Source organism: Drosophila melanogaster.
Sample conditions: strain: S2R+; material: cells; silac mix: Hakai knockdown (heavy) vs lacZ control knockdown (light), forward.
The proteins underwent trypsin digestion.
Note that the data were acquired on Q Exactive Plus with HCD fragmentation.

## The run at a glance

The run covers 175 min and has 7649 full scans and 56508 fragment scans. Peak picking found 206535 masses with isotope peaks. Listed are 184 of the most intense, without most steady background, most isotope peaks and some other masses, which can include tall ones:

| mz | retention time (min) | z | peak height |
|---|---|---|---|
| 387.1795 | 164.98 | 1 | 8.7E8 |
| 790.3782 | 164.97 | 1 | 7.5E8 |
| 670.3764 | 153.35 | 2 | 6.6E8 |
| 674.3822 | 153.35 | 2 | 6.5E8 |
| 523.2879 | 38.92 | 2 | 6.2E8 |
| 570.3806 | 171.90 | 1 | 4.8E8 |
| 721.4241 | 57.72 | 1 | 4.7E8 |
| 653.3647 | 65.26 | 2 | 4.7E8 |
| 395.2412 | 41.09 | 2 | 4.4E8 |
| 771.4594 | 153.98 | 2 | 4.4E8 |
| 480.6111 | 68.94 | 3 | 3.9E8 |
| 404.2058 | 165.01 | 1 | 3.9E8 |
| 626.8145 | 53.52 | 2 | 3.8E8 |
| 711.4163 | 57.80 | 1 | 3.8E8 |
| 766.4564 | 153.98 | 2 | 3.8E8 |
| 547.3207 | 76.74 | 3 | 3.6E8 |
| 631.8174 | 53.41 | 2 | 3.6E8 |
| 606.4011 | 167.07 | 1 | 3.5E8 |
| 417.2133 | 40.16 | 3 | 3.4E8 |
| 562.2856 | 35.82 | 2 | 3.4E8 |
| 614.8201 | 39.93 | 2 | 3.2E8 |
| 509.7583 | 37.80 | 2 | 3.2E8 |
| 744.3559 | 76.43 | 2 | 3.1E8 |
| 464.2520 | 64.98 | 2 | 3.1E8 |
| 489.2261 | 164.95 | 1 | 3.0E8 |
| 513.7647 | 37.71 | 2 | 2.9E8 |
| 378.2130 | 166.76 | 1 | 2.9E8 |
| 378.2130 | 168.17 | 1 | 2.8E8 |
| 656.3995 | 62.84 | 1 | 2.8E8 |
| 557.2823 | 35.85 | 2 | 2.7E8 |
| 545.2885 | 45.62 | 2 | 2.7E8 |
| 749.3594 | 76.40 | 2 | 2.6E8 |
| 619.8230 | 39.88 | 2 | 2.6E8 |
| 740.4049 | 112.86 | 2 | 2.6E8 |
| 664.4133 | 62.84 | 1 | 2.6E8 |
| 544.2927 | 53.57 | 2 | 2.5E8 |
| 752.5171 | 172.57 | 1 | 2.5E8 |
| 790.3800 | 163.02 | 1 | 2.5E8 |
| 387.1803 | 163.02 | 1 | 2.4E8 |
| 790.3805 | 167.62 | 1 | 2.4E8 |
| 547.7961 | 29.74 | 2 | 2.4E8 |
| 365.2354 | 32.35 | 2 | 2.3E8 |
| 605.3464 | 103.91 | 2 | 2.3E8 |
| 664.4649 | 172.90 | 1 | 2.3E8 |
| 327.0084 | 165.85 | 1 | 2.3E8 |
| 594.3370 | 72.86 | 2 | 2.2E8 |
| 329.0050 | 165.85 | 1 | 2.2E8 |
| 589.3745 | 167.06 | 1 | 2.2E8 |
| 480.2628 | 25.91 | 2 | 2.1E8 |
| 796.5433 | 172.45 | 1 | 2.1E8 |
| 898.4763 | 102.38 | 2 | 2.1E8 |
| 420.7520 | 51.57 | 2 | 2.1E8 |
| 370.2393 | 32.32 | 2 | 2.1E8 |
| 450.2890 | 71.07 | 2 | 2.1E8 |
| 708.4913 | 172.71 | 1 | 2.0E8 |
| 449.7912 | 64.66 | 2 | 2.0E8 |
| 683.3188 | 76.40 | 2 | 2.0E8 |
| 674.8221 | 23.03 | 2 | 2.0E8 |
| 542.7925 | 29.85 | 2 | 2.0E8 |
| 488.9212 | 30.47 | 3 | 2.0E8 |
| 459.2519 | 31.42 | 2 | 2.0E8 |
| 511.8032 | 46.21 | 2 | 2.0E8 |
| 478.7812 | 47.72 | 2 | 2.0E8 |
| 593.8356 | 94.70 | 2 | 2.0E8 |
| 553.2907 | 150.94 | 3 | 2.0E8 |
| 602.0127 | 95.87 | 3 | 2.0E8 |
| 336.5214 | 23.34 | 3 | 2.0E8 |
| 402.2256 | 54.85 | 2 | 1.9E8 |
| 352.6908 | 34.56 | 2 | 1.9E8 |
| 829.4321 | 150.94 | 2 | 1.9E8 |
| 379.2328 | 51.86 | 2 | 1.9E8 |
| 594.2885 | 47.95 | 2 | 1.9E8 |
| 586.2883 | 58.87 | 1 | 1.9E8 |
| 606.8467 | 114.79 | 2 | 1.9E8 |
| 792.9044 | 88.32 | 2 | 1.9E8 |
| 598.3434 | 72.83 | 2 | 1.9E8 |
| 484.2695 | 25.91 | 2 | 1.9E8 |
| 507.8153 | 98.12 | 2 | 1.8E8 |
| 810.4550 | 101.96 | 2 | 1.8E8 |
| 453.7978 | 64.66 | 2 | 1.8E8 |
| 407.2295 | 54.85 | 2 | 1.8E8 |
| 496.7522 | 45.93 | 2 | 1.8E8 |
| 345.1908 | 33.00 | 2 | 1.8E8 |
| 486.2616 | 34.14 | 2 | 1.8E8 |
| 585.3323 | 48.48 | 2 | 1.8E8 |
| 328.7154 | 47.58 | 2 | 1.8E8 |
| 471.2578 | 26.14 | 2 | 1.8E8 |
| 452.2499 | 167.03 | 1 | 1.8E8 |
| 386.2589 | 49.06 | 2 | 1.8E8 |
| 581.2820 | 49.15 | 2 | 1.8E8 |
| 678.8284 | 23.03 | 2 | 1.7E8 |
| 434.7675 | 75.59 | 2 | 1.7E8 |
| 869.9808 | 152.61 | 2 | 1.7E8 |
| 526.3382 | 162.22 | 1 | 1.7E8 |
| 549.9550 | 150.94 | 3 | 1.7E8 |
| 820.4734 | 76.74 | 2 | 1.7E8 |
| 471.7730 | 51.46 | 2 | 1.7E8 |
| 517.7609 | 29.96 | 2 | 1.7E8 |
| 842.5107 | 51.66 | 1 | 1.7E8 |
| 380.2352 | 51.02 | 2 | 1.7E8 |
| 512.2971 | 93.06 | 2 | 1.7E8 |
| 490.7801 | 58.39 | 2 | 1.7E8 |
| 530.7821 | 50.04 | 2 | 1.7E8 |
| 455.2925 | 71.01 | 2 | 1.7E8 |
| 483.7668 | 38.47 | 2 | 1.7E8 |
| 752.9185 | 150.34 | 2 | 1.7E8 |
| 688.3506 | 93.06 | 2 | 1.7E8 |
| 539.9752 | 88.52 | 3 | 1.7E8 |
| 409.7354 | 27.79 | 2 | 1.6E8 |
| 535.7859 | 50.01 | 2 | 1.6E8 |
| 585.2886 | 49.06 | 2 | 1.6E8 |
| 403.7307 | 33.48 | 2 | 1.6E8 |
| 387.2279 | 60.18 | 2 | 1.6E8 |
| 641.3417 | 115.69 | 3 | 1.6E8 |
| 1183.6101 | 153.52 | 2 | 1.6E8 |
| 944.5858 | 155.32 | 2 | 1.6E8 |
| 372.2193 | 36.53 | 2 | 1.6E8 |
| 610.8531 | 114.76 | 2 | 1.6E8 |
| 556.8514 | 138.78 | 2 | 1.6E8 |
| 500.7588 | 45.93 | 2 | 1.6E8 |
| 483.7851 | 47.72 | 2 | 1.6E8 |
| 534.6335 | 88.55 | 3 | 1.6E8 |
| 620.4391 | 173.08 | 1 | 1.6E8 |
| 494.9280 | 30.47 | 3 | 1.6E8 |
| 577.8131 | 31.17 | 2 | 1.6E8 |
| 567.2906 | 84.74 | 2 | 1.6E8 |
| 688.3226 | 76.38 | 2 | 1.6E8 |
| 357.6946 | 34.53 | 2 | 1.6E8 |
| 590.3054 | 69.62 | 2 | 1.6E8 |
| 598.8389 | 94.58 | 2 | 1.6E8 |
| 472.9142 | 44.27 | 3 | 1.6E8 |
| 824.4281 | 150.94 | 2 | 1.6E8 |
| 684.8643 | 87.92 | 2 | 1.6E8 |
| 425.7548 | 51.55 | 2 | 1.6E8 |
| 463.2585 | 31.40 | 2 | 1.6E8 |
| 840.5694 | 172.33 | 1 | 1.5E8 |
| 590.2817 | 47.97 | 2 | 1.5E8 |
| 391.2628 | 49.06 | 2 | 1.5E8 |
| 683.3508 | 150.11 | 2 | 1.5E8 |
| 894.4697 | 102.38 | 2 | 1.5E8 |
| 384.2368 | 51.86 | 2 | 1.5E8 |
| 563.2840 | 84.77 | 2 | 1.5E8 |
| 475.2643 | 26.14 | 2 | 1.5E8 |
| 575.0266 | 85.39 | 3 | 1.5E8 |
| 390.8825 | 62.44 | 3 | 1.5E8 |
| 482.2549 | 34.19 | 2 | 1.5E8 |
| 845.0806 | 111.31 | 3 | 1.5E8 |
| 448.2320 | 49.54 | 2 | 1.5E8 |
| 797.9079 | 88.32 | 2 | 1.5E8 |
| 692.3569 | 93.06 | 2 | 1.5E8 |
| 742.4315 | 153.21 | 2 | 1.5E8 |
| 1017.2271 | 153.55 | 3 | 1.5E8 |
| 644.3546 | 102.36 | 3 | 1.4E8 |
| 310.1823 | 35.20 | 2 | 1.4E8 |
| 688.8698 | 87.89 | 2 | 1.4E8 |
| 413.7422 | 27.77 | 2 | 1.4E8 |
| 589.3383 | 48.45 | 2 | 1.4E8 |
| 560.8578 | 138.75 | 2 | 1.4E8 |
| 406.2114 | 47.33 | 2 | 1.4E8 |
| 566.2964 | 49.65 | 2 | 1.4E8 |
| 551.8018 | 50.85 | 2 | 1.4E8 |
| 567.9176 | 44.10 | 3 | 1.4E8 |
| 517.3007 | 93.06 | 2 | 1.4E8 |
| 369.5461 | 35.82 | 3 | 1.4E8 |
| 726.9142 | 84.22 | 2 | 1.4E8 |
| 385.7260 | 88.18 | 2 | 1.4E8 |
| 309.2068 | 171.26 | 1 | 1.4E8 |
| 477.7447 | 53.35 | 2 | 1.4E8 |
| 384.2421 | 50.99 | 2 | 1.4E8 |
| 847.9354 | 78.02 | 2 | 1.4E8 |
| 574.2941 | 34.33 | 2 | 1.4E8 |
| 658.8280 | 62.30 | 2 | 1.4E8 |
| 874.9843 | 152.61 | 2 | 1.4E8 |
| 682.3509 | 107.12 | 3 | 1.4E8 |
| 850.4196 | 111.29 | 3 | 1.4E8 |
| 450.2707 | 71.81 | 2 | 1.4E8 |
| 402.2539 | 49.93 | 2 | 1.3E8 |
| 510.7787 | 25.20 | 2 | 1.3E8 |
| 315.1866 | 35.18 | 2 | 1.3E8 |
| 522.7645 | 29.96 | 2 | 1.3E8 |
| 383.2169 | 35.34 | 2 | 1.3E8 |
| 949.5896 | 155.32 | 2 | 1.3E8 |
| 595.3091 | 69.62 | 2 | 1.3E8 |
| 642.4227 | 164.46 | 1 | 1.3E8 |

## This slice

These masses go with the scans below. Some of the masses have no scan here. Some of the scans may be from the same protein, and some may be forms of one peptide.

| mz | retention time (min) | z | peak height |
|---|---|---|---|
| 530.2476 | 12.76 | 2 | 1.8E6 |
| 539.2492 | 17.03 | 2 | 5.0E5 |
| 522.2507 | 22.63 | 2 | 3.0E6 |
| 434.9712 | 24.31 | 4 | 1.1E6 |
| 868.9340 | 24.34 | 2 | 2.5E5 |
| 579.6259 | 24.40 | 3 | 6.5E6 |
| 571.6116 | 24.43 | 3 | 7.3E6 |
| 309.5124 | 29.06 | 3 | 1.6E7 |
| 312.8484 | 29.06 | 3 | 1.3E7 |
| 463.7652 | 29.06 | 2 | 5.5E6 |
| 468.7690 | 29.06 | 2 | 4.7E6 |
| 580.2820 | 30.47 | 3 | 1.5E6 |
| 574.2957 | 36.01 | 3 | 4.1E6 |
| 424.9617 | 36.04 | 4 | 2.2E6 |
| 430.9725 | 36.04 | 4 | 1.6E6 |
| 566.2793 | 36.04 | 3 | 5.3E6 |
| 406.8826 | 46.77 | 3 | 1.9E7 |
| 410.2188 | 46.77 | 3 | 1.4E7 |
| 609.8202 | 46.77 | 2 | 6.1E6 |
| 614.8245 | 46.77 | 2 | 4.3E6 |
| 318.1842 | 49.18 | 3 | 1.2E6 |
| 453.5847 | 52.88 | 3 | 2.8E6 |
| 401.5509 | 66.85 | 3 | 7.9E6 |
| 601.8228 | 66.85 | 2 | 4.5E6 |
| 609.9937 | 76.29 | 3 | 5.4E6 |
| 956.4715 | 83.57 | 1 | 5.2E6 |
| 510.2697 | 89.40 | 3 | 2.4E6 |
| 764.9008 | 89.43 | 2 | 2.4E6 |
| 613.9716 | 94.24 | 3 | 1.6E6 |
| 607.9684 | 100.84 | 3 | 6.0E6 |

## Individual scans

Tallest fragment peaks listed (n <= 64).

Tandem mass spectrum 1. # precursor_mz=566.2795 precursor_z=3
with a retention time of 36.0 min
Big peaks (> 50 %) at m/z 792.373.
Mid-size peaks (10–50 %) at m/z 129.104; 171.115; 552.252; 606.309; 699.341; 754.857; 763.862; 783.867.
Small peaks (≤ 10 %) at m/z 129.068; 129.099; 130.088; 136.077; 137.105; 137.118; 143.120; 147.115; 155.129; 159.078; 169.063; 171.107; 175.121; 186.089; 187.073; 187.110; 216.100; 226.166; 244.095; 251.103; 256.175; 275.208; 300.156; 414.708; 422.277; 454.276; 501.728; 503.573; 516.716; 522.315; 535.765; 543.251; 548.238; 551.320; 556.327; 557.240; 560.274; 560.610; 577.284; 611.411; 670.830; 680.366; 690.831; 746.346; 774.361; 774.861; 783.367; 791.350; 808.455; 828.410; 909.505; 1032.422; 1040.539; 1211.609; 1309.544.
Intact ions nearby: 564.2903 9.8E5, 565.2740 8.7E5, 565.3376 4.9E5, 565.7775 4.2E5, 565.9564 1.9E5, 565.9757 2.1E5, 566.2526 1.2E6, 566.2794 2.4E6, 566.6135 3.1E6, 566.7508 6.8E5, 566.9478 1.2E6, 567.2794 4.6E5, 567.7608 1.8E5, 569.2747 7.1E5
Top candidate: LGEGEGNMTKEEFKK
ID confidence: high, 99%
Alternative assignments: -
Labelled peaks: y_1-H2O = 129.104, y_1-NH3 = 130.088, a_2 = 143.120, y_1 = 147.115, internal GE-CO = 159.078, internal GE-H2O = 169.063, b_2 = 171.115, internal GE = 187.073, internal GEG = 244.095, y_2 = 275.208, b_3 = 300.156, y_3 = 422.277, y_4 = 551.320, parent-H2O^3 = 560.274, parent-H2O^3 13C = 560.610, y_10^2 = 606.309, y_11^2 = 670.830, y_5 = 680.366, y_12-NH3^2 = 690.831, y_12^2 = 699.341, y_13-H2O^2 = 754.857, y_13^2 = 763.862, y_14-H2O^2 = 783.367, y_14-NH3^2 = 783.867, y_14^2 = 792.373, y_6 = 808.455, y_7 = 909.505, y_8 = 1040.539, y_10 = 1211.609

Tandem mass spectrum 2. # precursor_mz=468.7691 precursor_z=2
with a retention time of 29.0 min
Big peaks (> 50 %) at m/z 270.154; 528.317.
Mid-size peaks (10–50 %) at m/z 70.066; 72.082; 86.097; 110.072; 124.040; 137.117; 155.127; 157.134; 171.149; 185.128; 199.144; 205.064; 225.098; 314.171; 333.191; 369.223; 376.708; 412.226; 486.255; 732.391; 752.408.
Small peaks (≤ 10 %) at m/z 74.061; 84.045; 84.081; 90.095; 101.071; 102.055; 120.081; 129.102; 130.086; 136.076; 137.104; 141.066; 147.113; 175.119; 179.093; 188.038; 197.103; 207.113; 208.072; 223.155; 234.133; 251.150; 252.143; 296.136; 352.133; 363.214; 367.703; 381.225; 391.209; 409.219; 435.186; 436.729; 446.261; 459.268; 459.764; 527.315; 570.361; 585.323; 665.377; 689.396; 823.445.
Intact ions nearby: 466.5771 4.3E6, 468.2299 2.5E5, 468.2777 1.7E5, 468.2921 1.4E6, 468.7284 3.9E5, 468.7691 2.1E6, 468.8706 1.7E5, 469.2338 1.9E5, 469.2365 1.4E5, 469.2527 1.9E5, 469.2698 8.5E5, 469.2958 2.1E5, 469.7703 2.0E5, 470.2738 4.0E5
Top candidate: LASHPVFR(+10)
ID confidence: high, 98%
Alternative assignments: -
Labelled peaks: imm(P) = 70.066, imm(V) = 72.082, imm(L/I) = 86.097, imm(H) = 110.072, imm(F) = 120.081, a_2 = 157.134, b_2 = 185.128, internal SH-CO = 197.103, internal SH = 225.098, internal ASH = 296.136, y_5^2 = 333.191, b_7-H2O^2 = 367.703, b_7^2 = 376.708, a_4 = 381.225, b_4-H2O = 391.209, b_4 = 409.219, y_7^2 = 412.226, parent-H2O^2 = 459.764, y_4 = 528.317, y_5 = 665.377, b_7 = 752.408, y_7 = 823.445

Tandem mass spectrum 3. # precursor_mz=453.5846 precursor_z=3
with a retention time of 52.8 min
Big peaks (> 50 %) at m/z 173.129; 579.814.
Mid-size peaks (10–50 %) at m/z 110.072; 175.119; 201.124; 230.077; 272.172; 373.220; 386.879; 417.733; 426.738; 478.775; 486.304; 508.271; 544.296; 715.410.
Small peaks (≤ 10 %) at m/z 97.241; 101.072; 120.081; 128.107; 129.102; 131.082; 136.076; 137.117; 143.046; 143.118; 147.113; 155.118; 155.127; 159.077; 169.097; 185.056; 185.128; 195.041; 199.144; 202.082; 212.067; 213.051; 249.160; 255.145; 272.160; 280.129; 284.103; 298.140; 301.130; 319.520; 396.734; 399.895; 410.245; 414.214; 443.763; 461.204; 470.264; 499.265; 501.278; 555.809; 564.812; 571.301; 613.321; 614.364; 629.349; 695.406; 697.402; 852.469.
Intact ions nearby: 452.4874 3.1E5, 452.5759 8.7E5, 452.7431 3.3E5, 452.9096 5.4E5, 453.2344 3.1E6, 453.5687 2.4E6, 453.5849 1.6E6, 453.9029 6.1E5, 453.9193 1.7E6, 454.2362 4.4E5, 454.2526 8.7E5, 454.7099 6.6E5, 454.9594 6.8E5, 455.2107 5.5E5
Top candidate: TVAMHEVFLRR
ID confidence: high, 99%
Alternative assignments: -
Labelled peaks: imm(H) = 110.072, imm(F) = 120.081, a_2 = 173.129, y_1 = 175.119, b_2 = 201.124, b_3 = 272.160, y_9^3 = 386.879, y_6^2 = 410.245, y_7-NH3^2 = 470.264, y_7^2 = 478.775, y_8^2 = 544.296, y_9-NH3^2 = 571.301, y_9^2 = 579.814, y_10^2 = 629.349
Probable second peptide in the scan: DNLYHTQLTPR (3+, m/z 453.23): b_2 = 230.077, y_2 = 272.172, y_3 = 373.220, y_4 = 486.304, y_5 = 614.364, y_6 = 715.410, y_7 = 852.469

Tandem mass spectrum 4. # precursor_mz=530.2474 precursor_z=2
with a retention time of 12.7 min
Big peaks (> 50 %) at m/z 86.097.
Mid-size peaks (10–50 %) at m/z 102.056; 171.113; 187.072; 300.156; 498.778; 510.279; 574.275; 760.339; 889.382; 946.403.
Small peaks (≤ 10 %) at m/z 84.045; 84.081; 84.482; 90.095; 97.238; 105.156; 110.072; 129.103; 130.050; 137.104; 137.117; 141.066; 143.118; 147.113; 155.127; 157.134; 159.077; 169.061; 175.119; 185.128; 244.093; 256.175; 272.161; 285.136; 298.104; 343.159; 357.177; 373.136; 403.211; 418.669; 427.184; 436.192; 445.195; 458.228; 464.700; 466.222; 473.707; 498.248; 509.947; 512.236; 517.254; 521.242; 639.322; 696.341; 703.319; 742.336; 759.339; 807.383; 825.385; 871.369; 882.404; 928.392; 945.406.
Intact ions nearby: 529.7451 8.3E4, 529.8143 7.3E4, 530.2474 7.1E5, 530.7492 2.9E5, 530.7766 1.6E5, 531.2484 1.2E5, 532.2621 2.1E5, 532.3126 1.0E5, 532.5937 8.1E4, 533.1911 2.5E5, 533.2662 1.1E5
Relative to scan 1, the neutral mass is about 637.34 Da lighter. Shared peaks include that scan's b_2 and b_3. Shifted by that mass, divided by the ion's charge: scan 1's y_8 to 403.211 (y_3 here), y_10 to 574.275 (y_5 here), y_13^2 to 445.195 (y_8^2 here), y_14^2 to 473.707 (y_9^2 here).
Top candidate: LGEGEGNM(ox)TK(+8)
ID confidence: high, 99%
Alternative assignments: -
Labelled peaks: imm(E-H2O) = 84.045, imm(L/I) = 86.097, imm(E) = 102.056, y_1-H2O = 137.117, a_2 = 143.118, y_1 = 155.127, internal GE-CO = 159.077, internal GE-H2O = 169.061, b_2 = 171.113, internal GE = 187.072, internal GEG = 244.093, y_2 = 256.175, a_3 = 272.161, b_3 = 300.156, y_6-H2O^2 = 343.159, b_4 = 357.177, internal GEGE = 373.136, y_3 = 403.211, y_8-H2O^2 = 436.192, y_8^2 = 445.195, y_9-H2O^2 = 464.700, y_9^2 = 473.707, parent-CH4SO^2 = 498.248, y_5-CH4SO = 510.279, y_4 = 517.254, parent-H2O^2 = 521.242, y_5 = 574.275, y_6-CH4SO = 639.322, y_7-CH4SO = 696.341, y_6 = 703.319, y_7-H2O = 742.336, y_7 = 760.339, y_8-CH4SO = 825.385, y_8-H2O = 871.369, y_9-CH4SO = 882.404, y_8 = 889.382, y_9-H2O = 928.392, y_9 = 946.403

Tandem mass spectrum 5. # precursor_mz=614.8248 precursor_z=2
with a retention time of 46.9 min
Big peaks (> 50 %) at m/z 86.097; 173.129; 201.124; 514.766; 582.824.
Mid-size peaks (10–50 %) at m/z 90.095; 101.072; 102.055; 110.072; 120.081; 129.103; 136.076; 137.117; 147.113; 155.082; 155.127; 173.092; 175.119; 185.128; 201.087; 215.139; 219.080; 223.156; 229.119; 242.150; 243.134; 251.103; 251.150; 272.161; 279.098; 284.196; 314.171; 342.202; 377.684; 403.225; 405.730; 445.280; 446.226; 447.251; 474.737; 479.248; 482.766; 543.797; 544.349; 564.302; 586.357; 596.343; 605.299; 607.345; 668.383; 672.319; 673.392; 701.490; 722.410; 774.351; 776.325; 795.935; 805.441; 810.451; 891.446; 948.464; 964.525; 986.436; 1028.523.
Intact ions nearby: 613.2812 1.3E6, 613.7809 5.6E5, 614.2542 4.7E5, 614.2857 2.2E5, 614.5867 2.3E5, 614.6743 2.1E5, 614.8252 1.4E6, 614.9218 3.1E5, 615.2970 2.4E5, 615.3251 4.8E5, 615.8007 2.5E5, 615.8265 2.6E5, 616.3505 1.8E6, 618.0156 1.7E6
Relative to scan 3, this peptide measures about 130.10 Da lighter. Recurring here: scan 3's b_2 and b_3. Shifted by that mass, divided by the ion's charge: that scan's y_8^2 to 479.248 (y_7^2 here), y_9^2 to 514.766 (y_8^2 here), y_10^2 to 564.302 (y_9^2 here).
Top candidate: TVAM(ox)HEVFLR(+10)
ID confidence: high, 99%
Alternative assignments: -
Labelled peaks: imm(L/I) = 86.097, imm(E) = 102.055, imm(H) = 110.072, imm(F) = 120.081, a_2 = 173.129, y_1 = 185.128, b_2 = 201.124, b_3 = 272.161, y_6^2 = 405.730, y_3 = 445.280, y_7-CH4SO^2 = 447.251, y_7^2 = 479.248, y_8-CH4SO^2 = 482.766, y_8^2 = 514.766, y_4 = 544.349, y_9^2 = 564.302, parent-CH4SO^2 = 582.824, y_5 = 673.392, y_6 = 810.451, y_8-CH4SO = 964.525, y_8 = 1028.523

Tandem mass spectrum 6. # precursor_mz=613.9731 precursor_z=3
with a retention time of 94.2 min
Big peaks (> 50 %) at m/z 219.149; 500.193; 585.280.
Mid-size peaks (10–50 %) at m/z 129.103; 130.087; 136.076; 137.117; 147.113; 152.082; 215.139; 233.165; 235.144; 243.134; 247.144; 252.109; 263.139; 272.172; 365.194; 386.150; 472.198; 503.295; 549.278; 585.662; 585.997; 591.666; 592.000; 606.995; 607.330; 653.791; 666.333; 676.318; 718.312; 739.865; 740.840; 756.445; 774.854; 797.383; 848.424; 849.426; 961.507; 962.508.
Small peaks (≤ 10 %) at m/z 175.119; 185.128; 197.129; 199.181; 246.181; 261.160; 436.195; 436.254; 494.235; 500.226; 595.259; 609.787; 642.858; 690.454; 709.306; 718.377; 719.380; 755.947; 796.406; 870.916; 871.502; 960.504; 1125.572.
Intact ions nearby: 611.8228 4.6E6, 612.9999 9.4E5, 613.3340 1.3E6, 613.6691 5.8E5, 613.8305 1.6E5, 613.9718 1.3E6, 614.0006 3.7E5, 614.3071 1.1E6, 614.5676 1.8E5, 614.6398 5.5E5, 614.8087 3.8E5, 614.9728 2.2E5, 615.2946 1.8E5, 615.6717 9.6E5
Top candidate: VFLEYDQDLC(nem)AK(+8)PR(+10)
ID confidence: very low, 30%
Alternative assignments: -
Labelled peaks: imm(Y) = 136.076, y_1 = 185.128, a_2 = 219.149, b_2 = 247.144, y_10^2 = 676.318, y_11^2 = 740.840, y_12^2 = 797.383, y_13^2 = 870.916

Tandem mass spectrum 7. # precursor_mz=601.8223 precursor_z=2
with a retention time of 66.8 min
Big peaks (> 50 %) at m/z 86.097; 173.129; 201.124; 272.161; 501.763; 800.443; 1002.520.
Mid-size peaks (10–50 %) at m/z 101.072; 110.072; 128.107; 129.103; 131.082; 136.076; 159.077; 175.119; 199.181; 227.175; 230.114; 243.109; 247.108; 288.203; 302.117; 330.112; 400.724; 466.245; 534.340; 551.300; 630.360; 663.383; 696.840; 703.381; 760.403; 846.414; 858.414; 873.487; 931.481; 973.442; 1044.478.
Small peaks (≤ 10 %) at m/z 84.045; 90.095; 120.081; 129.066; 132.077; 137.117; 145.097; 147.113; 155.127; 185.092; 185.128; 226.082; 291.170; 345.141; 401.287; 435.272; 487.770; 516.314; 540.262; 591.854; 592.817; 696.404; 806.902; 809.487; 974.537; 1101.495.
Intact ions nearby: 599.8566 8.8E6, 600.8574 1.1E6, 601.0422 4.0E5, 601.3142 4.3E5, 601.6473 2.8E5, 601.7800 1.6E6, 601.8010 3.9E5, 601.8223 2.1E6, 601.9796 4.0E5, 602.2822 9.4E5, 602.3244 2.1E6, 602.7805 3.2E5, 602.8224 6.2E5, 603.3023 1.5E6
Relative to scan 3, the neutral mass is about 156.10 Da lighter. The peaks in common include that scan's b_2, b_3 and y_1. Moved by the same mass, divided by the ion's charge: scan 3's y_7^2 to 400.724 (y_6^2 here), y_8^2 to 466.245 (y_7^2 here), y_9^2 to 501.763 (y_8^2 here), y_10^2 to 551.300 (y_9^2 here).
Top candidate: TVAMHEVFLR
ID confidence: high, 99%
Alternative assignments: -
Labelled peaks: imm(E-H2O) = 84.045, imm(L/I) = 86.097, imm(H) = 110.072, imm(F) = 120.081, a_2 = 173.129, y_1 = 175.119, b_2 = 201.124, b_3 = 272.161, y_2 = 288.203, y_6^2 = 400.724, y_3 = 435.272, y_7^2 = 466.245, y_8^2 = 501.763, y_4 = 534.340, b_5 = 540.262, y_9^2 = 551.300, parent-H2O^2 = 592.817, y_5 = 663.383, y_6 = 800.443, y_7 = 931.481, y_8 = 1002.520

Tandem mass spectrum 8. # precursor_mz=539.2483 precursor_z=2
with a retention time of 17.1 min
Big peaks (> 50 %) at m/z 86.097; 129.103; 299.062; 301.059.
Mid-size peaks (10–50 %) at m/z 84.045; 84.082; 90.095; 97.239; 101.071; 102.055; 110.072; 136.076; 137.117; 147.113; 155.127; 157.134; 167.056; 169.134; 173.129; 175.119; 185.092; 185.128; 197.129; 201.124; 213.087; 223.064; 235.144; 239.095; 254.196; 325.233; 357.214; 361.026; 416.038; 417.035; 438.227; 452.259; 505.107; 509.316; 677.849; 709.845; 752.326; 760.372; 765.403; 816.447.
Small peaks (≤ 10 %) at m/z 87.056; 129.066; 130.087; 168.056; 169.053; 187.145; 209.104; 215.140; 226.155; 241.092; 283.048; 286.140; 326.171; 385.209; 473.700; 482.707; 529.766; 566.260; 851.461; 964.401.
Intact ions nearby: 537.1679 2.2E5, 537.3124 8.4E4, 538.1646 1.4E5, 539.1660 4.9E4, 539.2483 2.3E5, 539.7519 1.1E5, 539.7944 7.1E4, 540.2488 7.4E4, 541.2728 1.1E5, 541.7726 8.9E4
Top candidate: none found

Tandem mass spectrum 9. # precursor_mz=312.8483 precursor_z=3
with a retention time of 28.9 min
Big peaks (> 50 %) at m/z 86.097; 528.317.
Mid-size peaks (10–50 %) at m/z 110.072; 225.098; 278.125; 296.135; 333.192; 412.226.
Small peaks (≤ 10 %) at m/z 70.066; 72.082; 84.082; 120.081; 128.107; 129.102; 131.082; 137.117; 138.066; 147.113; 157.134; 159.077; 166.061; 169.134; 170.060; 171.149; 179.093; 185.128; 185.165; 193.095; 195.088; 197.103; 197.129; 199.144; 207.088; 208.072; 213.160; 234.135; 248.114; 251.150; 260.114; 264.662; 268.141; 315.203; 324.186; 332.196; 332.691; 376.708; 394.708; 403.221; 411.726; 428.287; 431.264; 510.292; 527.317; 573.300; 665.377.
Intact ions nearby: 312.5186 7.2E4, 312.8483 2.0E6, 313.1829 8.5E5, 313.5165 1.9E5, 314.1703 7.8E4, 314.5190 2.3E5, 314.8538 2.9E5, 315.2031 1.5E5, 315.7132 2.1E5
Same neutral mass as scan 2, at another charge and at about the same time. Shared peaks include scan 2's b_2, b_7^2, y_4, y_5, y_5^2 and y_7^2.
Top candidate: LASHPVFR(+10)
ID confidence: high, 99%
Alternative assignments: -
Labelled peaks: imm(P) = 70.066, imm(V) = 72.082, imm(L/I) = 86.097, imm(H) = 110.072, imm(F) = 120.081, internal AS-CO = 131.082, a_2 = 157.134, internal AS = 159.077, internal PV-CO = 169.134, b_2 = 185.128, internal SH-CO = 197.103, internal PV = 197.129, internal SH-H2O = 207.088, internal SH = 225.098, y_4^2 = 264.662, internal ASH-H2O = 278.125, internal ASH = 296.135, y_2 = 332.196, y_5^2 = 333.192, b_7^2 = 376.708, y_7-H2O^2 = 403.221, y_7^2 = 412.226, y_3 = 431.264, y_4 = 528.317, y_5 = 665.377

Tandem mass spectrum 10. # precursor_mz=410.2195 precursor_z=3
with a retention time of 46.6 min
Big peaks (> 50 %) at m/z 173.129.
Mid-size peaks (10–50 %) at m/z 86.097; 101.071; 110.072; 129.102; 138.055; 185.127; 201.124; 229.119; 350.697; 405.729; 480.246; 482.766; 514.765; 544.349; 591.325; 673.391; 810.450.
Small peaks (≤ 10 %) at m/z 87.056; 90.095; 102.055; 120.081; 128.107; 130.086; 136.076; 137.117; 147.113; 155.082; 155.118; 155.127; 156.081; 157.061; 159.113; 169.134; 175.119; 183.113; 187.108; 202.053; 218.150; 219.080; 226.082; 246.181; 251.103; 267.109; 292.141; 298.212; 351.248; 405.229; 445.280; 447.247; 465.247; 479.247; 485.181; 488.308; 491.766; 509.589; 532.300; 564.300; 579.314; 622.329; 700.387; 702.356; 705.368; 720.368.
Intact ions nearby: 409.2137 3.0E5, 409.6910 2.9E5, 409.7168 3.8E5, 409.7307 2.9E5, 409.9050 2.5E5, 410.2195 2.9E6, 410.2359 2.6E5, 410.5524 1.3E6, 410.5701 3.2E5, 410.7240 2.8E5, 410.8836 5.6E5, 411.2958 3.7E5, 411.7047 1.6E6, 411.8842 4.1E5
The same neutral mass as scan 5, in a different charge state and at about the same time. The peaks in common include that scan's y_3, y_4, y_5, y_6, y_6^2, y_7^2, y_8^2 and y_9^2.
Top candidate: TVAM(ox)HEVFLR(+10)
ID confidence: high, 99%
Alternative assignments: -
Labelled peaks: imm(L/I) = 86.097, imm(E) = 102.055, imm(H) = 110.072, imm(F) = 120.081, a_2 = 173.129, b_2-H2O = 183.113, y_1 = 185.127, b_2 = 201.124, internal AM(ox) = 219.080, internal EV = 229.119, internal HE = 267.109, y_2 = 298.212, y_6^2 = 405.729, y_3 = 445.280, y_7-CH4SO^2 = 447.247, y_7^2 = 479.247, y_8-CH4SO^2 = 482.766, internal AM(ox)HE = 485.181, y_8^2 = 514.765, y_9-CH4SO^2 = 532.300, y_4 = 544.349, y_9^2 = 564.300, y_5 = 673.391, b_7-CH4SO = 720.368, y_6 = 810.450

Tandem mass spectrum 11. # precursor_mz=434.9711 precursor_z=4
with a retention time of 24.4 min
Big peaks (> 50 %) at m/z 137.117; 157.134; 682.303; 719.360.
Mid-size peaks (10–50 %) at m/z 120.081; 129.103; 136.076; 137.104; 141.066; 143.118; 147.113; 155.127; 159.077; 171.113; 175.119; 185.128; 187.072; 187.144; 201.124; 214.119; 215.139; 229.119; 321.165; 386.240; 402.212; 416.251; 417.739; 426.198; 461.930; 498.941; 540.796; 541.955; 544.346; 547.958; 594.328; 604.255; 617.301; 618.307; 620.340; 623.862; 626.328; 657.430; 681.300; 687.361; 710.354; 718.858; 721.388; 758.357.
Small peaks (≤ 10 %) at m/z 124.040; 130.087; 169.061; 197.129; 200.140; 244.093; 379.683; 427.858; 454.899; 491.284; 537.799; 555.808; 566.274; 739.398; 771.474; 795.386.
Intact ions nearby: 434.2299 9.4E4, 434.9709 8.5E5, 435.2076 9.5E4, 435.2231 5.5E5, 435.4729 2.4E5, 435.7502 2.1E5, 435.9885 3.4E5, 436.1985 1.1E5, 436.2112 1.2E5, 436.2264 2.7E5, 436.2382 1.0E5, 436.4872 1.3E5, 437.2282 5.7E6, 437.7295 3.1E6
Against scan 1, the neutral mass is about 40.04 Da heavier. The peaks in common include that scan's b_2. Moved by the same mass, divided by the ion's charge: scan 1's y_10^2 to 626.328, y_12^2 to 719.360.
Top candidate: LGEGEGNM(ox)TK(+8)EEFK(+8)K(+8)
ID confidence: low, 55%
Alternative assignments: -
Labelled peaks: imm(F) = 120.081, y_1-H2O = 137.117, a_2 = 143.118, y_1 = 155.127, b_2 = 171.113, y_8^2 = 540.796, y_10-CH4SO^2 = 594.328, y_10^2 = 626.328, y_12-CH4SO^2 = 687.361, y_12-H2O^2 = 710.354, y_12^2 = 719.360

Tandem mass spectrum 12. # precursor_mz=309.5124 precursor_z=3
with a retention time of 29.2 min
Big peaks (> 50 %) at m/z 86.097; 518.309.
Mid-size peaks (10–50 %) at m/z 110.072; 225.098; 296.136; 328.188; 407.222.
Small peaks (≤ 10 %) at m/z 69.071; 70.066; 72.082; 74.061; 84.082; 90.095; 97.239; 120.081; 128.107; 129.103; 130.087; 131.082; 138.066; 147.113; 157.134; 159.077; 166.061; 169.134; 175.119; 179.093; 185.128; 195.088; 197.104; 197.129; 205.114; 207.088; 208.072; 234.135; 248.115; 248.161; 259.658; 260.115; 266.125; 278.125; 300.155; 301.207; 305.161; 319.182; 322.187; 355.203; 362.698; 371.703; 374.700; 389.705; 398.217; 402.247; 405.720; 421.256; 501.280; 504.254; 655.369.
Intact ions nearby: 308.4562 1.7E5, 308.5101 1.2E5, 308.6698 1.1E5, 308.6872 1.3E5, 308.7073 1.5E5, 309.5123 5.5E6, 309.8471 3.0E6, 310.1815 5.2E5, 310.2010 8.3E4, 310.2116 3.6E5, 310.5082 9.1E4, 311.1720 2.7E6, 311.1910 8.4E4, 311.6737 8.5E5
Relative to scan 9, this peptide measures about 10.01 Da lighter. Recurring here: scan 9's b_2. Moved by the same mass, divided by the ion's charge: that scan's y_2 to 322.187, y_3 to 421.256, y_4 to 518.309, y_4^2 to 259.658, y_5 to 655.369.
Top candidate: LASHPVFR
ID confidence: high, 99%
Alternative assignments: -
Labelled peaks: imm(P) = 70.066, imm(V) = 72.082, imm(L/I) = 86.097, imm(H) = 110.072, imm(F) = 120.081, internal AS-CO = 131.082, a_2 = 157.134, internal AS = 159.077, internal PV-CO = 169.134, y_1 = 175.119, b_2 = 185.128, internal SH-CO = 197.104, internal PV = 197.129, b_4^2 = 205.114, internal SH-H2O = 207.088, internal SH = 225.098, y_4^2 = 259.658, internal ASH-H2O = 278.125, internal ASH = 296.136, y_2-NH3 = 305.161, y_2 = 322.187, y_5^2 = 328.188, y_6-H2O^2 = 362.698, y_6^2 = 371.703, y_7-H2O^2 = 398.217, y_7^2 = 407.222, y_3 = 421.256, y_4-NH3 = 501.280, y_4 = 518.309, y_5 = 655.369

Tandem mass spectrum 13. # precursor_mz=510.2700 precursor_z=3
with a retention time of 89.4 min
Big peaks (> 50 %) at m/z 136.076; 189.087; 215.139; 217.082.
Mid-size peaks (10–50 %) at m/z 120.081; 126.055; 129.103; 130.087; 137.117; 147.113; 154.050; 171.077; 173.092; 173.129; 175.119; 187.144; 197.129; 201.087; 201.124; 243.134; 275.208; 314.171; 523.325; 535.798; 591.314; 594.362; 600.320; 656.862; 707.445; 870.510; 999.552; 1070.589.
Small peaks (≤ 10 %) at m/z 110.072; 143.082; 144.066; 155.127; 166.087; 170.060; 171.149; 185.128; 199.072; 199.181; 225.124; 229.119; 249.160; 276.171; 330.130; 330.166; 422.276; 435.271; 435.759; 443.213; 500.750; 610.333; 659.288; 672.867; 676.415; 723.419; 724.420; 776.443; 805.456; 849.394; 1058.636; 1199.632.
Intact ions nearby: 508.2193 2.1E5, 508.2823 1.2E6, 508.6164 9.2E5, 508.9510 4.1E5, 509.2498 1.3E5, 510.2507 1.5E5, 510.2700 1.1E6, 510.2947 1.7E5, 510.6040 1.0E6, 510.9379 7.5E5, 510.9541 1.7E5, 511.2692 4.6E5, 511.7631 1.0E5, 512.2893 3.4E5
Top candidate: SELEAEYLATFKK
ID confidence: high, 99%
Alternative assignments: -
Labelled peaks: imm(F) = 120.081, y_1-H2O = 129.103, y_1-NH3 = 130.087, imm(Y) = 136.076, y_1 = 147.113, internal AT = 173.092, internal LA = 185.128, a_2 = 189.087, b_2-H2O = 199.072, internal EA = 201.087, internal EL-CO = 215.139, b_2 = 217.082, internal EL-H2O = 225.124, internal EL = 243.134, y_2 = 275.208, internal FK = 276.171, internal LEA = 314.171, internal EAE = 330.130, b_3 = 330.166, y_3 = 422.276, y_7^2 = 435.759, internal ELEA = 443.213, y_4 = 523.325, y_9^2 = 535.798, y_10-H2O^2 = 591.314, y_5 = 594.362, y_10^2 = 600.320, y_11^2 = 656.862, b_6 = 659.288, y_6 = 707.445, y_7 = 870.510, y_8 = 999.552, y_9 = 1070.589, y_10 = 1199.632

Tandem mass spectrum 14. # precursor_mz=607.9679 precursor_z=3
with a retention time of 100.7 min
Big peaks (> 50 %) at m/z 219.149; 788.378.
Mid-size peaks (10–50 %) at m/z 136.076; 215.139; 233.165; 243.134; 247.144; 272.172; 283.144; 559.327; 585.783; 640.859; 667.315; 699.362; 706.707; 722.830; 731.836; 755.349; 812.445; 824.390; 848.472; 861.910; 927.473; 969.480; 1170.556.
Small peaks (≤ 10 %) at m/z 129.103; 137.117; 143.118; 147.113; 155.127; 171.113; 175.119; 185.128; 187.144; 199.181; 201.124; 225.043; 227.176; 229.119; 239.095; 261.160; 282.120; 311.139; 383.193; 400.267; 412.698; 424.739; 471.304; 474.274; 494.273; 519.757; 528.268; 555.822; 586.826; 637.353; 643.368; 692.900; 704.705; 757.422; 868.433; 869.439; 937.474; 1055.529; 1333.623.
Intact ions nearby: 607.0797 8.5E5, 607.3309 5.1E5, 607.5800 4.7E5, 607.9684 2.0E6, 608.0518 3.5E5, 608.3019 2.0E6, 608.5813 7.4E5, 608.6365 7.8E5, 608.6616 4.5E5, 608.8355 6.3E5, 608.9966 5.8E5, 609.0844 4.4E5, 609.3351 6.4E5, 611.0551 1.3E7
Top candidate: VFLEYDQDLC(nem)AKPR
ID confidence: high, 99%
Alternative assignments: -
Labelled peaks: imm(Y) = 136.076, y_1 = 175.119, internal DL-CO = 201.124, internal LE-CO = 215.139, a_2 = 219.149, internal DL = 229.119, internal FL-CO = 233.165, internal LE = 243.134, b_2 = 247.144, internal FL = 261.160, y_2 = 272.172, y_3 = 400.267, y_4 = 471.304, y_8-NH3^2 = 519.757, y_8^2 = 528.268, y_9^2 = 585.783, y_10^2 = 667.315, y_5 = 699.362, y_11-H2O^2 = 722.830, y_11^2 = 731.836, y_12^2 = 788.378, y_6 = 812.445, b_13^2 = 824.390, y_13^2 = 861.910, y_7 = 927.473, y_8 = 1055.529, y_9 = 1170.556, y_10 = 1333.623

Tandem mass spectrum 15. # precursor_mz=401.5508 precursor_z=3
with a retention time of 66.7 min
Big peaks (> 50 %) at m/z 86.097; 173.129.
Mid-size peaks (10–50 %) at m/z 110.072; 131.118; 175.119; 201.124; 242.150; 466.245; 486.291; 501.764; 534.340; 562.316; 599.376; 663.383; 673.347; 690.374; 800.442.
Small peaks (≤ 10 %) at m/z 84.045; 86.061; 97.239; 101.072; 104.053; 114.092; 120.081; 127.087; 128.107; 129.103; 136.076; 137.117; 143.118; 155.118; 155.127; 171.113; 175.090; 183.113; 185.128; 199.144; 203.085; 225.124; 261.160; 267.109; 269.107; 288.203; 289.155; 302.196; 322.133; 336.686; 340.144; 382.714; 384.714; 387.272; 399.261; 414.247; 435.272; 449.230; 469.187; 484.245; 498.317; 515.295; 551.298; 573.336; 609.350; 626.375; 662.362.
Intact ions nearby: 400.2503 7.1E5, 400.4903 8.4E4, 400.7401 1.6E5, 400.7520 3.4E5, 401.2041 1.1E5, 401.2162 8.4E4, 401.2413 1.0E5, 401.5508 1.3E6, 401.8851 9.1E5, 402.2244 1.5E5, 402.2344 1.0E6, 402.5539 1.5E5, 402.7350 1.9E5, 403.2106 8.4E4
The same neutral mass as scan 7, at another charge and at about the same time. Shared peaks include scan 7's y_2, y_3, y_4, y_5, y_6, y_7^2, y_8^2 and y_9^2.
Top candidate: TVAMHEVFLR
ID confidence: high, 99%
Alternative assignments: -
Labelled peaks: imm(E-H2O) = 84.045, imm(L/I) = 86.097, imm(M) = 104.053, imm(H) = 110.072, imm(F) = 120.081, internal VA-CO = 143.118, internal VA = 171.113, a_2 = 173.129, internal AM-CO = 175.090, y_1 = 175.119, b_2-H2O = 183.113, b_2 = 201.124, internal AM = 203.085, internal FL = 261.160, internal HE = 267.109, internal MH = 269.107, y_2 = 288.203, internal AMH = 340.144, y_3 = 435.272, y_7^2 = 466.245, internal AMHE = 469.187, y_8^2 = 501.764, y_4 = 534.340, y_9^2 = 551.298, y_5 = 663.383, y_6 = 800.442

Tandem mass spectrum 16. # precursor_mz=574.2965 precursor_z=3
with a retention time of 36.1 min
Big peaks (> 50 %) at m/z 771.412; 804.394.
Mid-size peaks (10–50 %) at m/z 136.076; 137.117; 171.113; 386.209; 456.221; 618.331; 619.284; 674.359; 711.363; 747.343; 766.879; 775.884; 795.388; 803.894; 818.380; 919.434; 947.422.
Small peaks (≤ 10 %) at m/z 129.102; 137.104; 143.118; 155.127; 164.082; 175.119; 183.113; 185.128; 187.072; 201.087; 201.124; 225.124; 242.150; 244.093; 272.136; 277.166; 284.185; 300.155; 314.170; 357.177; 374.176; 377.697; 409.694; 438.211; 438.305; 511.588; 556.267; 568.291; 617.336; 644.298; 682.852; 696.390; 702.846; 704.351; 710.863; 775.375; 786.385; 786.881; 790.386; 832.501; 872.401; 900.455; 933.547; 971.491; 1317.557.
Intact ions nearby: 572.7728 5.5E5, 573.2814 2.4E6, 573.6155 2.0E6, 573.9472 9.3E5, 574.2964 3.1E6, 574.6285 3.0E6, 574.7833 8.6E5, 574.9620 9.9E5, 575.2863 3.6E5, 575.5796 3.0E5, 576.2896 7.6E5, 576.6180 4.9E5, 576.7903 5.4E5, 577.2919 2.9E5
Relative to scan 1, this peptide measures about 24.05 Da heavier. The peaks in common include that scan's b_2 and b_3. Shifted by that mass, divided by the ion's charge: that scan's y_6 to 832.501, y_7 to 933.547, y_10^2 to 618.331, y_11^2 to 682.852, y_12^2 to 711.363.
Top candidate: LGEGEGNMTK(+8)EEFK(+8)K(+8)
ID confidence: high, 99%
Alternative assignments: -
Labelled peaks: y_1-H2O = 137.117, a_2 = 143.118, y_1 = 155.127, b_2 = 171.113, internal GE = 187.072, internal GEG = 244.093, internal FK(+8) = 284.185, b_3 = 300.155, b_4 = 357.177, y_3 = 438.305, parent-H2O^3 = 568.291, y_10^2 = 618.331, y_11^2 = 682.852, y_5 = 696.390, y_12-NH3^2 = 702.846, y_12^2 = 711.363, y_13-H2O^2 = 766.879, y_13^2 = 775.884, y_14-H2O^2 = 795.388, y_14^2 = 804.394, y_6 = 832.501, y_7 = 933.547

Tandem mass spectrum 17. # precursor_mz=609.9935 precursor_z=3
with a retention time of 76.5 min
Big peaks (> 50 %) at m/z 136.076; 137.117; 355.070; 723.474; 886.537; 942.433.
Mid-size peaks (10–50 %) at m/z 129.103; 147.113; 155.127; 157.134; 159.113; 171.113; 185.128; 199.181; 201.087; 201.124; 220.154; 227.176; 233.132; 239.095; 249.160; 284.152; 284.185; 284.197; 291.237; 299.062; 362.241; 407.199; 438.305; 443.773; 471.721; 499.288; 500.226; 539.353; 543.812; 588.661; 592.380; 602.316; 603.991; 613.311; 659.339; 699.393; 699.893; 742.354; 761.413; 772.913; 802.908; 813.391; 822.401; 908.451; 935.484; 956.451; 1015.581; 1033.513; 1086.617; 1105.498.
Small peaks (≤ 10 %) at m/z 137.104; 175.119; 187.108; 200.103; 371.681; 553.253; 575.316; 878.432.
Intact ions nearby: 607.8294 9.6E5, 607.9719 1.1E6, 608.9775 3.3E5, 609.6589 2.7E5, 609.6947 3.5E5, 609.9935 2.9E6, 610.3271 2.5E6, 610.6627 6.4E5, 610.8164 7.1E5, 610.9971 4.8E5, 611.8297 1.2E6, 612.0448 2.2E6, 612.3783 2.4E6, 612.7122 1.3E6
Top candidate: M(ox)K(+8)SELEAEYLATFK(+8)K(+8)
ID confidence: high, 99%
Alternative assignments: -
Labelled peaks: imm(Y) = 136.076, y_1-H2O = 137.117, y_1 = 155.127, internal LA-CO = 157.134, internal LA = 185.128, internal EA = 201.087, b_2-CH4SO = 220.154, b_2 = 284.152, internal FK(+8) = 284.185, y_2 = 291.237, y_6^2 = 362.241, b_6^2 = 371.681, b_7^2 = 407.199, y_3 = 438.305, y_7^2 = 443.773, b_8^2 = 471.721, y_8-H2O^2 = 499.288, b_4 = 500.226, y_4 = 539.353, y_9^2 = 543.812, b_9^2 = 553.253, parent-CH4SO^3 = 588.661, y_5-H2O = 592.380, parent-H2O^3 = 603.991, b_5 = 613.311, y_6 = 723.474, b_6 = 742.354, y_13^2 = 772.913, b_7 = 813.391, b_8-CH4SO = 878.432, y_7 = 886.537, b_8 = 942.433, y_8 = 1015.581, y_9 = 1086.617, b_9 = 1105.498

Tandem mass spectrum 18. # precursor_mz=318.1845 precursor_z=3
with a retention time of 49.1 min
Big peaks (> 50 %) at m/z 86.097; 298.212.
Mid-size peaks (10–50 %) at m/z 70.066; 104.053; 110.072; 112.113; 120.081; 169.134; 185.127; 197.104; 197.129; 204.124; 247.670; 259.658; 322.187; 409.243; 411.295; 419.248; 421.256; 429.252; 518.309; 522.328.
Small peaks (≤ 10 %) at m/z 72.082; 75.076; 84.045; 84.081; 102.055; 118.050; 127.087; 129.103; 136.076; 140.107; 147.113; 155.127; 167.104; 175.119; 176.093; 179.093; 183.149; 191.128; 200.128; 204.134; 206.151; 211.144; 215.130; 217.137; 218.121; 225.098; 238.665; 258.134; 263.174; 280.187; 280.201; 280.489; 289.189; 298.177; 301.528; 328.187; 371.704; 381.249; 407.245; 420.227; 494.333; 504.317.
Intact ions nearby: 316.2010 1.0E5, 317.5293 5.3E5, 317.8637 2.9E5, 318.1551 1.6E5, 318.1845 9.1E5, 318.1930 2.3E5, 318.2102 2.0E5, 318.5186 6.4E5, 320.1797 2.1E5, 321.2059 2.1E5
Against scan 12, this peptide measures about 26.02 Da heavier. The peaks in common include scan 12's y_1, y_2, y_3, y_4, y_4^2, y_5^2 and y_6^2. Shifted by that mass, divided by the ion's charge: that scan's b_2 to 211.144, b_4^2 to 218.121.
Top candidate: (+26)-LASHPVFR
ID confidence: medium, 75%
Alternative assignments: -
Labelled peaks: imm(P) = 70.066, imm(V) = 72.082, imm(L/I) = 86.097, imm(H) = 110.072, a_1 = 112.113, imm(F) = 120.081, b_1 = 140.107, internal PV-CO = 169.134, y_1 = 175.119, a_2 = 183.149, internal SH-CO = 197.104, internal PV = 197.129, b_2 = 211.144, b_4^2 = 218.121, internal SH = 225.098, y_4^2 = 259.658, b_3 = 298.177, y_2 = 322.187, y_5^2 = 328.187, y_6^2 = 371.704, y_3 = 421.256, y_4 = 518.309

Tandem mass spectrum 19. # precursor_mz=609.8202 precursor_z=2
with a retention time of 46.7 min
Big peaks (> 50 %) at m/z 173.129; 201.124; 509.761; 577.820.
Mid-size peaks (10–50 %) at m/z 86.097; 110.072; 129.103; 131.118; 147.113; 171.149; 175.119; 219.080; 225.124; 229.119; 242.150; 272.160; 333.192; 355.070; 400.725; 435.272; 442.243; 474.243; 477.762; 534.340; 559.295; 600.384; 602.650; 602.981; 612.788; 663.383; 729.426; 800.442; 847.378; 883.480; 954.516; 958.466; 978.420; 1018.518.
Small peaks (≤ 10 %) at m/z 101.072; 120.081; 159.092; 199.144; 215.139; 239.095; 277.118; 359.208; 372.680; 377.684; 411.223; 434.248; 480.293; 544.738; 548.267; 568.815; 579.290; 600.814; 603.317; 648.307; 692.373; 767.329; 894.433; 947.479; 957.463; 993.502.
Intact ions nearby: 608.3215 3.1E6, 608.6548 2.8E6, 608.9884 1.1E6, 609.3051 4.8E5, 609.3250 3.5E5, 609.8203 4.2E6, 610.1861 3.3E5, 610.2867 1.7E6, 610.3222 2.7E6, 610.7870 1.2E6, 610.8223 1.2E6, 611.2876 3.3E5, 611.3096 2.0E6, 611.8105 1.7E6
Against scan 5, this peptide measures about 10.01 Da lighter. Recurring here: that scan's b_2 and b_3. Shifted by that mass: scan 5's y_1 to 175.119, y_3 to 435.272, y_4 to 534.340, y_5 to 663.383, y_6 to 800.442.
Top candidate: TVAM(ox)HEVFLR
ID confidence: high, 99%
Alternative assignments: -
Labelled peaks: imm(L/I) = 86.097, imm(H) = 110.072, imm(F) = 120.081, a_2 = 173.129, y_1 = 175.119, b_2 = 201.124, internal AM(ox) = 219.080, internal EV = 229.119, b_3 = 272.160, y_6^2 = 400.725, y_3 = 435.272, y_7-CH4SO^2 = 442.243, y_7^2 = 474.243, y_8-CH4SO^2 = 477.762, y_8^2 = 509.761, y_4 = 534.340, y_9^2 = 559.295, parent-CH4SO^2 = 577.820, parent-H2O^2 = 600.814, y_5 = 663.383, y_6 = 800.442, y_7-CH4SO = 883.480, y_7 = 947.479, y_8-CH4SO = 954.516, y_8 = 1018.518

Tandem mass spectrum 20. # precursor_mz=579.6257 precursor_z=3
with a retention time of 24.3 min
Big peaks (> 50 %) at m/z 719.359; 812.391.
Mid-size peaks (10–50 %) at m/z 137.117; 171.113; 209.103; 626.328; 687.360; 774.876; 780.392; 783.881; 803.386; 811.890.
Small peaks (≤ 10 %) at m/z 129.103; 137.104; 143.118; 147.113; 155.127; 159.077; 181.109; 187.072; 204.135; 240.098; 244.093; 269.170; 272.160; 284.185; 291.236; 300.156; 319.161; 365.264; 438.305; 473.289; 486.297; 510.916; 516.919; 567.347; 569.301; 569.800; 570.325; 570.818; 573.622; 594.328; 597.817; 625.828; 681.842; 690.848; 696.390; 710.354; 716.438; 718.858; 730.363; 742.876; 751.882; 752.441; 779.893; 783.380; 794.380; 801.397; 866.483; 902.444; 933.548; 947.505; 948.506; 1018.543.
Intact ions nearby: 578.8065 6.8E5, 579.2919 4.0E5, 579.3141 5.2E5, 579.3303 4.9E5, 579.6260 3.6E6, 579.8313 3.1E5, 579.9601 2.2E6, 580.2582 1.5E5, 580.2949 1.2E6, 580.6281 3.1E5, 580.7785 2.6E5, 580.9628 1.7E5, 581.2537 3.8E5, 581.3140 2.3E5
Compared with scan 16, the neutral mass is about 15.99 Da heavier. Recurring here: that scan's b_2, b_3, y_1, y_3, y_5 and y_7. Moved by the same mass, divided by the ion's charge: scan 16's y_10^2 to 626.328, y_11^2 to 690.848, y_12^2 to 719.359, y_13^2 to 783.881, y_14^2 to 812.391.
Top candidate: LGEGEGNM(ox)TK(+8)EEFK(+8)K(+8)
ID confidence: high, 99%
Alternative assignments: -
Labelled peaks: y_1-H2O = 137.117, a_2 = 143.118, y_1 = 155.127, internal GE-CO = 159.077, b_2 = 171.113, internal GE = 187.072, internal GEG = 244.093, a_3 = 272.160, internal FK(+8) = 284.185, y_2 = 291.236, b_3 = 300.156, y_3 = 438.305, y_4 = 567.347, parent-H2O^3 = 573.622, y_10-CH4SO^2 = 594.328, y_9^2 = 597.817, y_10^2 = 626.328, y_11-H2O^2 = 681.842, y_12-CH4SO^2 = 687.360, y_11^2 = 690.848, y_5 = 696.390, y_12-H2O^2 = 710.354, y_12^2 = 719.359, y_13-CH4SO^2 = 751.882, y_13-H2O^2 = 774.876, y_14-CH4SO^2 = 780.392, y_13^2 = 783.881, y_14-H2O^2 = 803.386, y_14^2 = 812.391, y_7 = 933.548

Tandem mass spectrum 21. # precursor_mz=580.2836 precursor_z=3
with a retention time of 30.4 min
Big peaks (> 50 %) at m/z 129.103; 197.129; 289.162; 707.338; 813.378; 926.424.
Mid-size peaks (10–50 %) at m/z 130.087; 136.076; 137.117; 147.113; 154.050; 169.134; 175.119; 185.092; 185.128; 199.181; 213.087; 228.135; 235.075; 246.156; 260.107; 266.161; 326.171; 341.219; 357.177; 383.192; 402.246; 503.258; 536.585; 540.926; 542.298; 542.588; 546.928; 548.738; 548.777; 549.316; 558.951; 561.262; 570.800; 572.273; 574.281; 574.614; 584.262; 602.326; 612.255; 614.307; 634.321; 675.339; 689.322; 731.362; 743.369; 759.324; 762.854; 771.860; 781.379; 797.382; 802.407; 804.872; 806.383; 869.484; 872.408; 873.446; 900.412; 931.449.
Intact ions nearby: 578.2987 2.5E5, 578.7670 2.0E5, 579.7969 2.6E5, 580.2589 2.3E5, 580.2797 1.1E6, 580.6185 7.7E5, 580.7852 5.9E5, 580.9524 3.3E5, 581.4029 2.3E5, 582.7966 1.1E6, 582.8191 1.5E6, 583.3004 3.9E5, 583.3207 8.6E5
Top candidate: unassigned

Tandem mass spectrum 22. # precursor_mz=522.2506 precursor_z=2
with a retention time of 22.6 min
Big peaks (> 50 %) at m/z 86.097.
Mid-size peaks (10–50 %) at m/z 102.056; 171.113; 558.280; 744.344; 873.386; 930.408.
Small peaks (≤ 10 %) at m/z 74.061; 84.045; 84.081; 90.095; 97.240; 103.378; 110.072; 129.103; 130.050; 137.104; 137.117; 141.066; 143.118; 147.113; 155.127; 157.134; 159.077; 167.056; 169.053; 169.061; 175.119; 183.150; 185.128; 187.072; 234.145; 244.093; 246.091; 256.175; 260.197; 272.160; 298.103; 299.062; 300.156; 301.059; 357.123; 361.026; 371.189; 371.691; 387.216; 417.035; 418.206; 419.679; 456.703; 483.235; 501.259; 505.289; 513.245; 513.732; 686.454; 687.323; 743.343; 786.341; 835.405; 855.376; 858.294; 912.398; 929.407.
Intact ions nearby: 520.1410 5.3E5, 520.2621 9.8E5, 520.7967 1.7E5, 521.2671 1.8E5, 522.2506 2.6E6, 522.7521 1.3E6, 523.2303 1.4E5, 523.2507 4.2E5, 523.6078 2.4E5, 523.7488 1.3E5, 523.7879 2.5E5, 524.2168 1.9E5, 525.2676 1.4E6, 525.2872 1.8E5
Relative to scan 4, the neutral mass is about 15.99 Da lighter. Recurring here: scan 4's b_2, b_3, y_1 and y_2. Moved by the same mass: that scan's y_3 to 387.216, y_4 to 501.259, y_5 to 558.280, y_6 to 687.323, y_7 to 744.344.
Top candidate: LGEGEGNMTK(+8)
ID confidence: high, 99%
Alternative assignments: -
Labelled peaks: imm(T) = 74.061, imm(E-H2O) = 84.045, imm(L/I) = 86.097, imm(E) = 102.056, y_1-H2O = 137.117, a_2 = 143.118, y_1 = 155.127, internal GE-CO = 159.077, internal GE-H2O = 169.061, b_2 = 171.113, internal GE = 187.072, internal GEG = 244.093, internal NM = 246.091, y_2 = 256.175, a_3 = 272.160, b_3 = 300.156, y_3 = 387.216, y_9-H2O^2 = 456.703, y_4 = 501.259, parent-H2O^2 = 513.245, parent-NH3^2 = 513.732, y_5 = 558.280, y_6 = 687.323, y_7 = 744.344, y_8-H2O = 855.376, y_8 = 873.386, y_9-H2O = 912.398, y_9 = 930.408

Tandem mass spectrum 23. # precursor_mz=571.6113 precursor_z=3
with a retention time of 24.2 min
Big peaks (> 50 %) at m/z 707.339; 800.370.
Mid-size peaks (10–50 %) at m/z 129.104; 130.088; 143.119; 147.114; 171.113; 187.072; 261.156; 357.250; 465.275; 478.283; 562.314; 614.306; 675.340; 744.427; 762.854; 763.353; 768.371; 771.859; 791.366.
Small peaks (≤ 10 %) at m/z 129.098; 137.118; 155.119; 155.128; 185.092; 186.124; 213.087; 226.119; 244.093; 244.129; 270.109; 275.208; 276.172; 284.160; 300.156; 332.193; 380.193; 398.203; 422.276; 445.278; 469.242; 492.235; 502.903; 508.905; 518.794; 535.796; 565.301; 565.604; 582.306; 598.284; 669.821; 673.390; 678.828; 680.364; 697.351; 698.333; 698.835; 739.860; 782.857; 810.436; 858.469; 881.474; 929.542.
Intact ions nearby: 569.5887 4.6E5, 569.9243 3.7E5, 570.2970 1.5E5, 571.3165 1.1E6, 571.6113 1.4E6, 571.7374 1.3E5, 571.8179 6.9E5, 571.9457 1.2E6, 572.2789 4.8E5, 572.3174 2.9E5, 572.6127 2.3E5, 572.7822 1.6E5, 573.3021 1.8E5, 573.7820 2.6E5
Relative to scan 1, this peptide measures about 16.00 Da heavier. Shared peaks include scan 1's b_2, b_3, y_1, y_2, y_3 and y_5. Shifted by that mass, divided by the ion's charge: that scan's y_10^2 to 614.306, y_11^2 to 678.828, y_12^2 to 707.339, y_13^2 to 771.859, y_14^2 to 800.370.
Top candidate: LGEGEGNM(ox)TKEEFKK
ID confidence: high, 99%
Alternative assignments: -
Labelled peaks: y_1-H2O = 129.104, y_1-NH3 = 130.088, a_2 = 143.119, y_1 = 147.114, b_2 = 171.113, internal GE = 187.072, internal GEG = 244.093, y_2 = 275.208, internal FK = 276.172, b_3 = 300.156, y_3 = 422.276, parent-H2O^3 = 565.604, y_10-CH4SO^2 = 582.306, y_10^2 = 614.306, y_11-H2O^2 = 669.821, y_12-CH4SO^2 = 675.340, y_11^2 = 678.828, y_5 = 680.364, y_12-H2O^2 = 698.333, y_12-H2O^2 13C = 698.835, y_12^2 = 707.339, y_13-CH4SO^2 = 739.860, y_13-H2O^2 = 762.854, y_13-NH3^2 = 763.353, y_14-CH4SO^2 = 768.371, y_13^2 = 771.859, y_14-H2O^2 = 791.366, y_14^2 = 800.370

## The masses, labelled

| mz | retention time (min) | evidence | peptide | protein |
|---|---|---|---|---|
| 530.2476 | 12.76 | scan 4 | LGEGEGNM(ox)TK(+8) | Snx6 |
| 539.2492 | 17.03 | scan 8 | not assigned | - |
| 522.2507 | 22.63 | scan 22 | LGEGEGNMTK(+8) | Snx6 |
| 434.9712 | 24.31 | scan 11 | LGEGEGNM(ox)TK(+8)EEFK(+8)K(+8) (uncertain) | Snx6, if the peptide is right |
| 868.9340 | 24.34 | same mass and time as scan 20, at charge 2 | LGEGEGNM(ox)TK(+8)EEFK(+8)K(+8) | Snx6 |
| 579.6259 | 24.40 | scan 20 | LGEGEGNM(ox)TK(+8)EEFK(+8)K(+8) | Snx6 |
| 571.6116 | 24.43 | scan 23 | LGEGEGNM(ox)TKEEFKK | Snx6 |
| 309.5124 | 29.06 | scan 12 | LASHPVFR | Snx6 |
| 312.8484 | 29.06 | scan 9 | LASHPVFR(+10) | Snx6 |
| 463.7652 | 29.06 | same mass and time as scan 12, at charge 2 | LASHPVFR | Snx6 |
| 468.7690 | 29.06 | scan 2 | LASHPVFR(+10) | Snx6 |
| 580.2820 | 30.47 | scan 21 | not assigned | - |
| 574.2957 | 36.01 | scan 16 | LGEGEGNMTK(+8)EEFK(+8)K(+8) | Snx6 |
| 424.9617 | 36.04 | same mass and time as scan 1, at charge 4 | LGEGEGNMTKEEFKK | Snx6 |
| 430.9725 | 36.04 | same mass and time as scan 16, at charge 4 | LGEGEGNMTK(+8)EEFK(+8)K(+8) | Snx6 |
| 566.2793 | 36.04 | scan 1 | LGEGEGNMTKEEFKK | Snx6 |
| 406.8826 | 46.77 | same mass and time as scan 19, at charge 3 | TVAM(ox)HEVFLR | Snx6 |
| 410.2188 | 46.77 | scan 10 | TVAM(ox)HEVFLR(+10) | Snx6 |
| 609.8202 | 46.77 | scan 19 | TVAM(ox)HEVFLR | Snx6 |
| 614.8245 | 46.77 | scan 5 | TVAM(ox)HEVFLR(+10) | Snx6 |
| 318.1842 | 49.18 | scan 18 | (+26)-LASHPVFR (uncertain) | Snx6, if the peptide is right |
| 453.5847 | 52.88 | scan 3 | TVAMHEVFLRR | Snx6 |
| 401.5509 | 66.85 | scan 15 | TVAMHEVFLR | Snx6 |
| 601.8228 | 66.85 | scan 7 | TVAMHEVFLR | Snx6 |
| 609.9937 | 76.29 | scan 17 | M(ox)K(+8)SELEAEYLATFK(+8)K(+8) | Snx6 |
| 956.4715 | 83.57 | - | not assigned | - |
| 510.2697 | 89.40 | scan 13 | SELEAEYLATFKK | Snx6 |
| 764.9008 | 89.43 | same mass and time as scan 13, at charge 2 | SELEAEYLATFKK | Snx6 |
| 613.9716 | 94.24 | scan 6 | VFLEYDQDLC(nem)AK(+8)PR(+10) (only a guess) | Snx6, if the peptide is right |
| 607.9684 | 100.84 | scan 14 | VFLEYDQDLC(nem)AKPR | Snx6 |

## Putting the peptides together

- Scans 1, 2, 3, 4, 5, 7, 9, 10, 12, 13, 14, 15, 16, 17, 19, 20, 22 and 23: 8 peptides of Sorting nexin 6, isoform B (Snx6, M9NDI3). These scans cover residues 152-200 and 207-220 of its 455 residues. Scans 6, 11 and 18 may belong here too.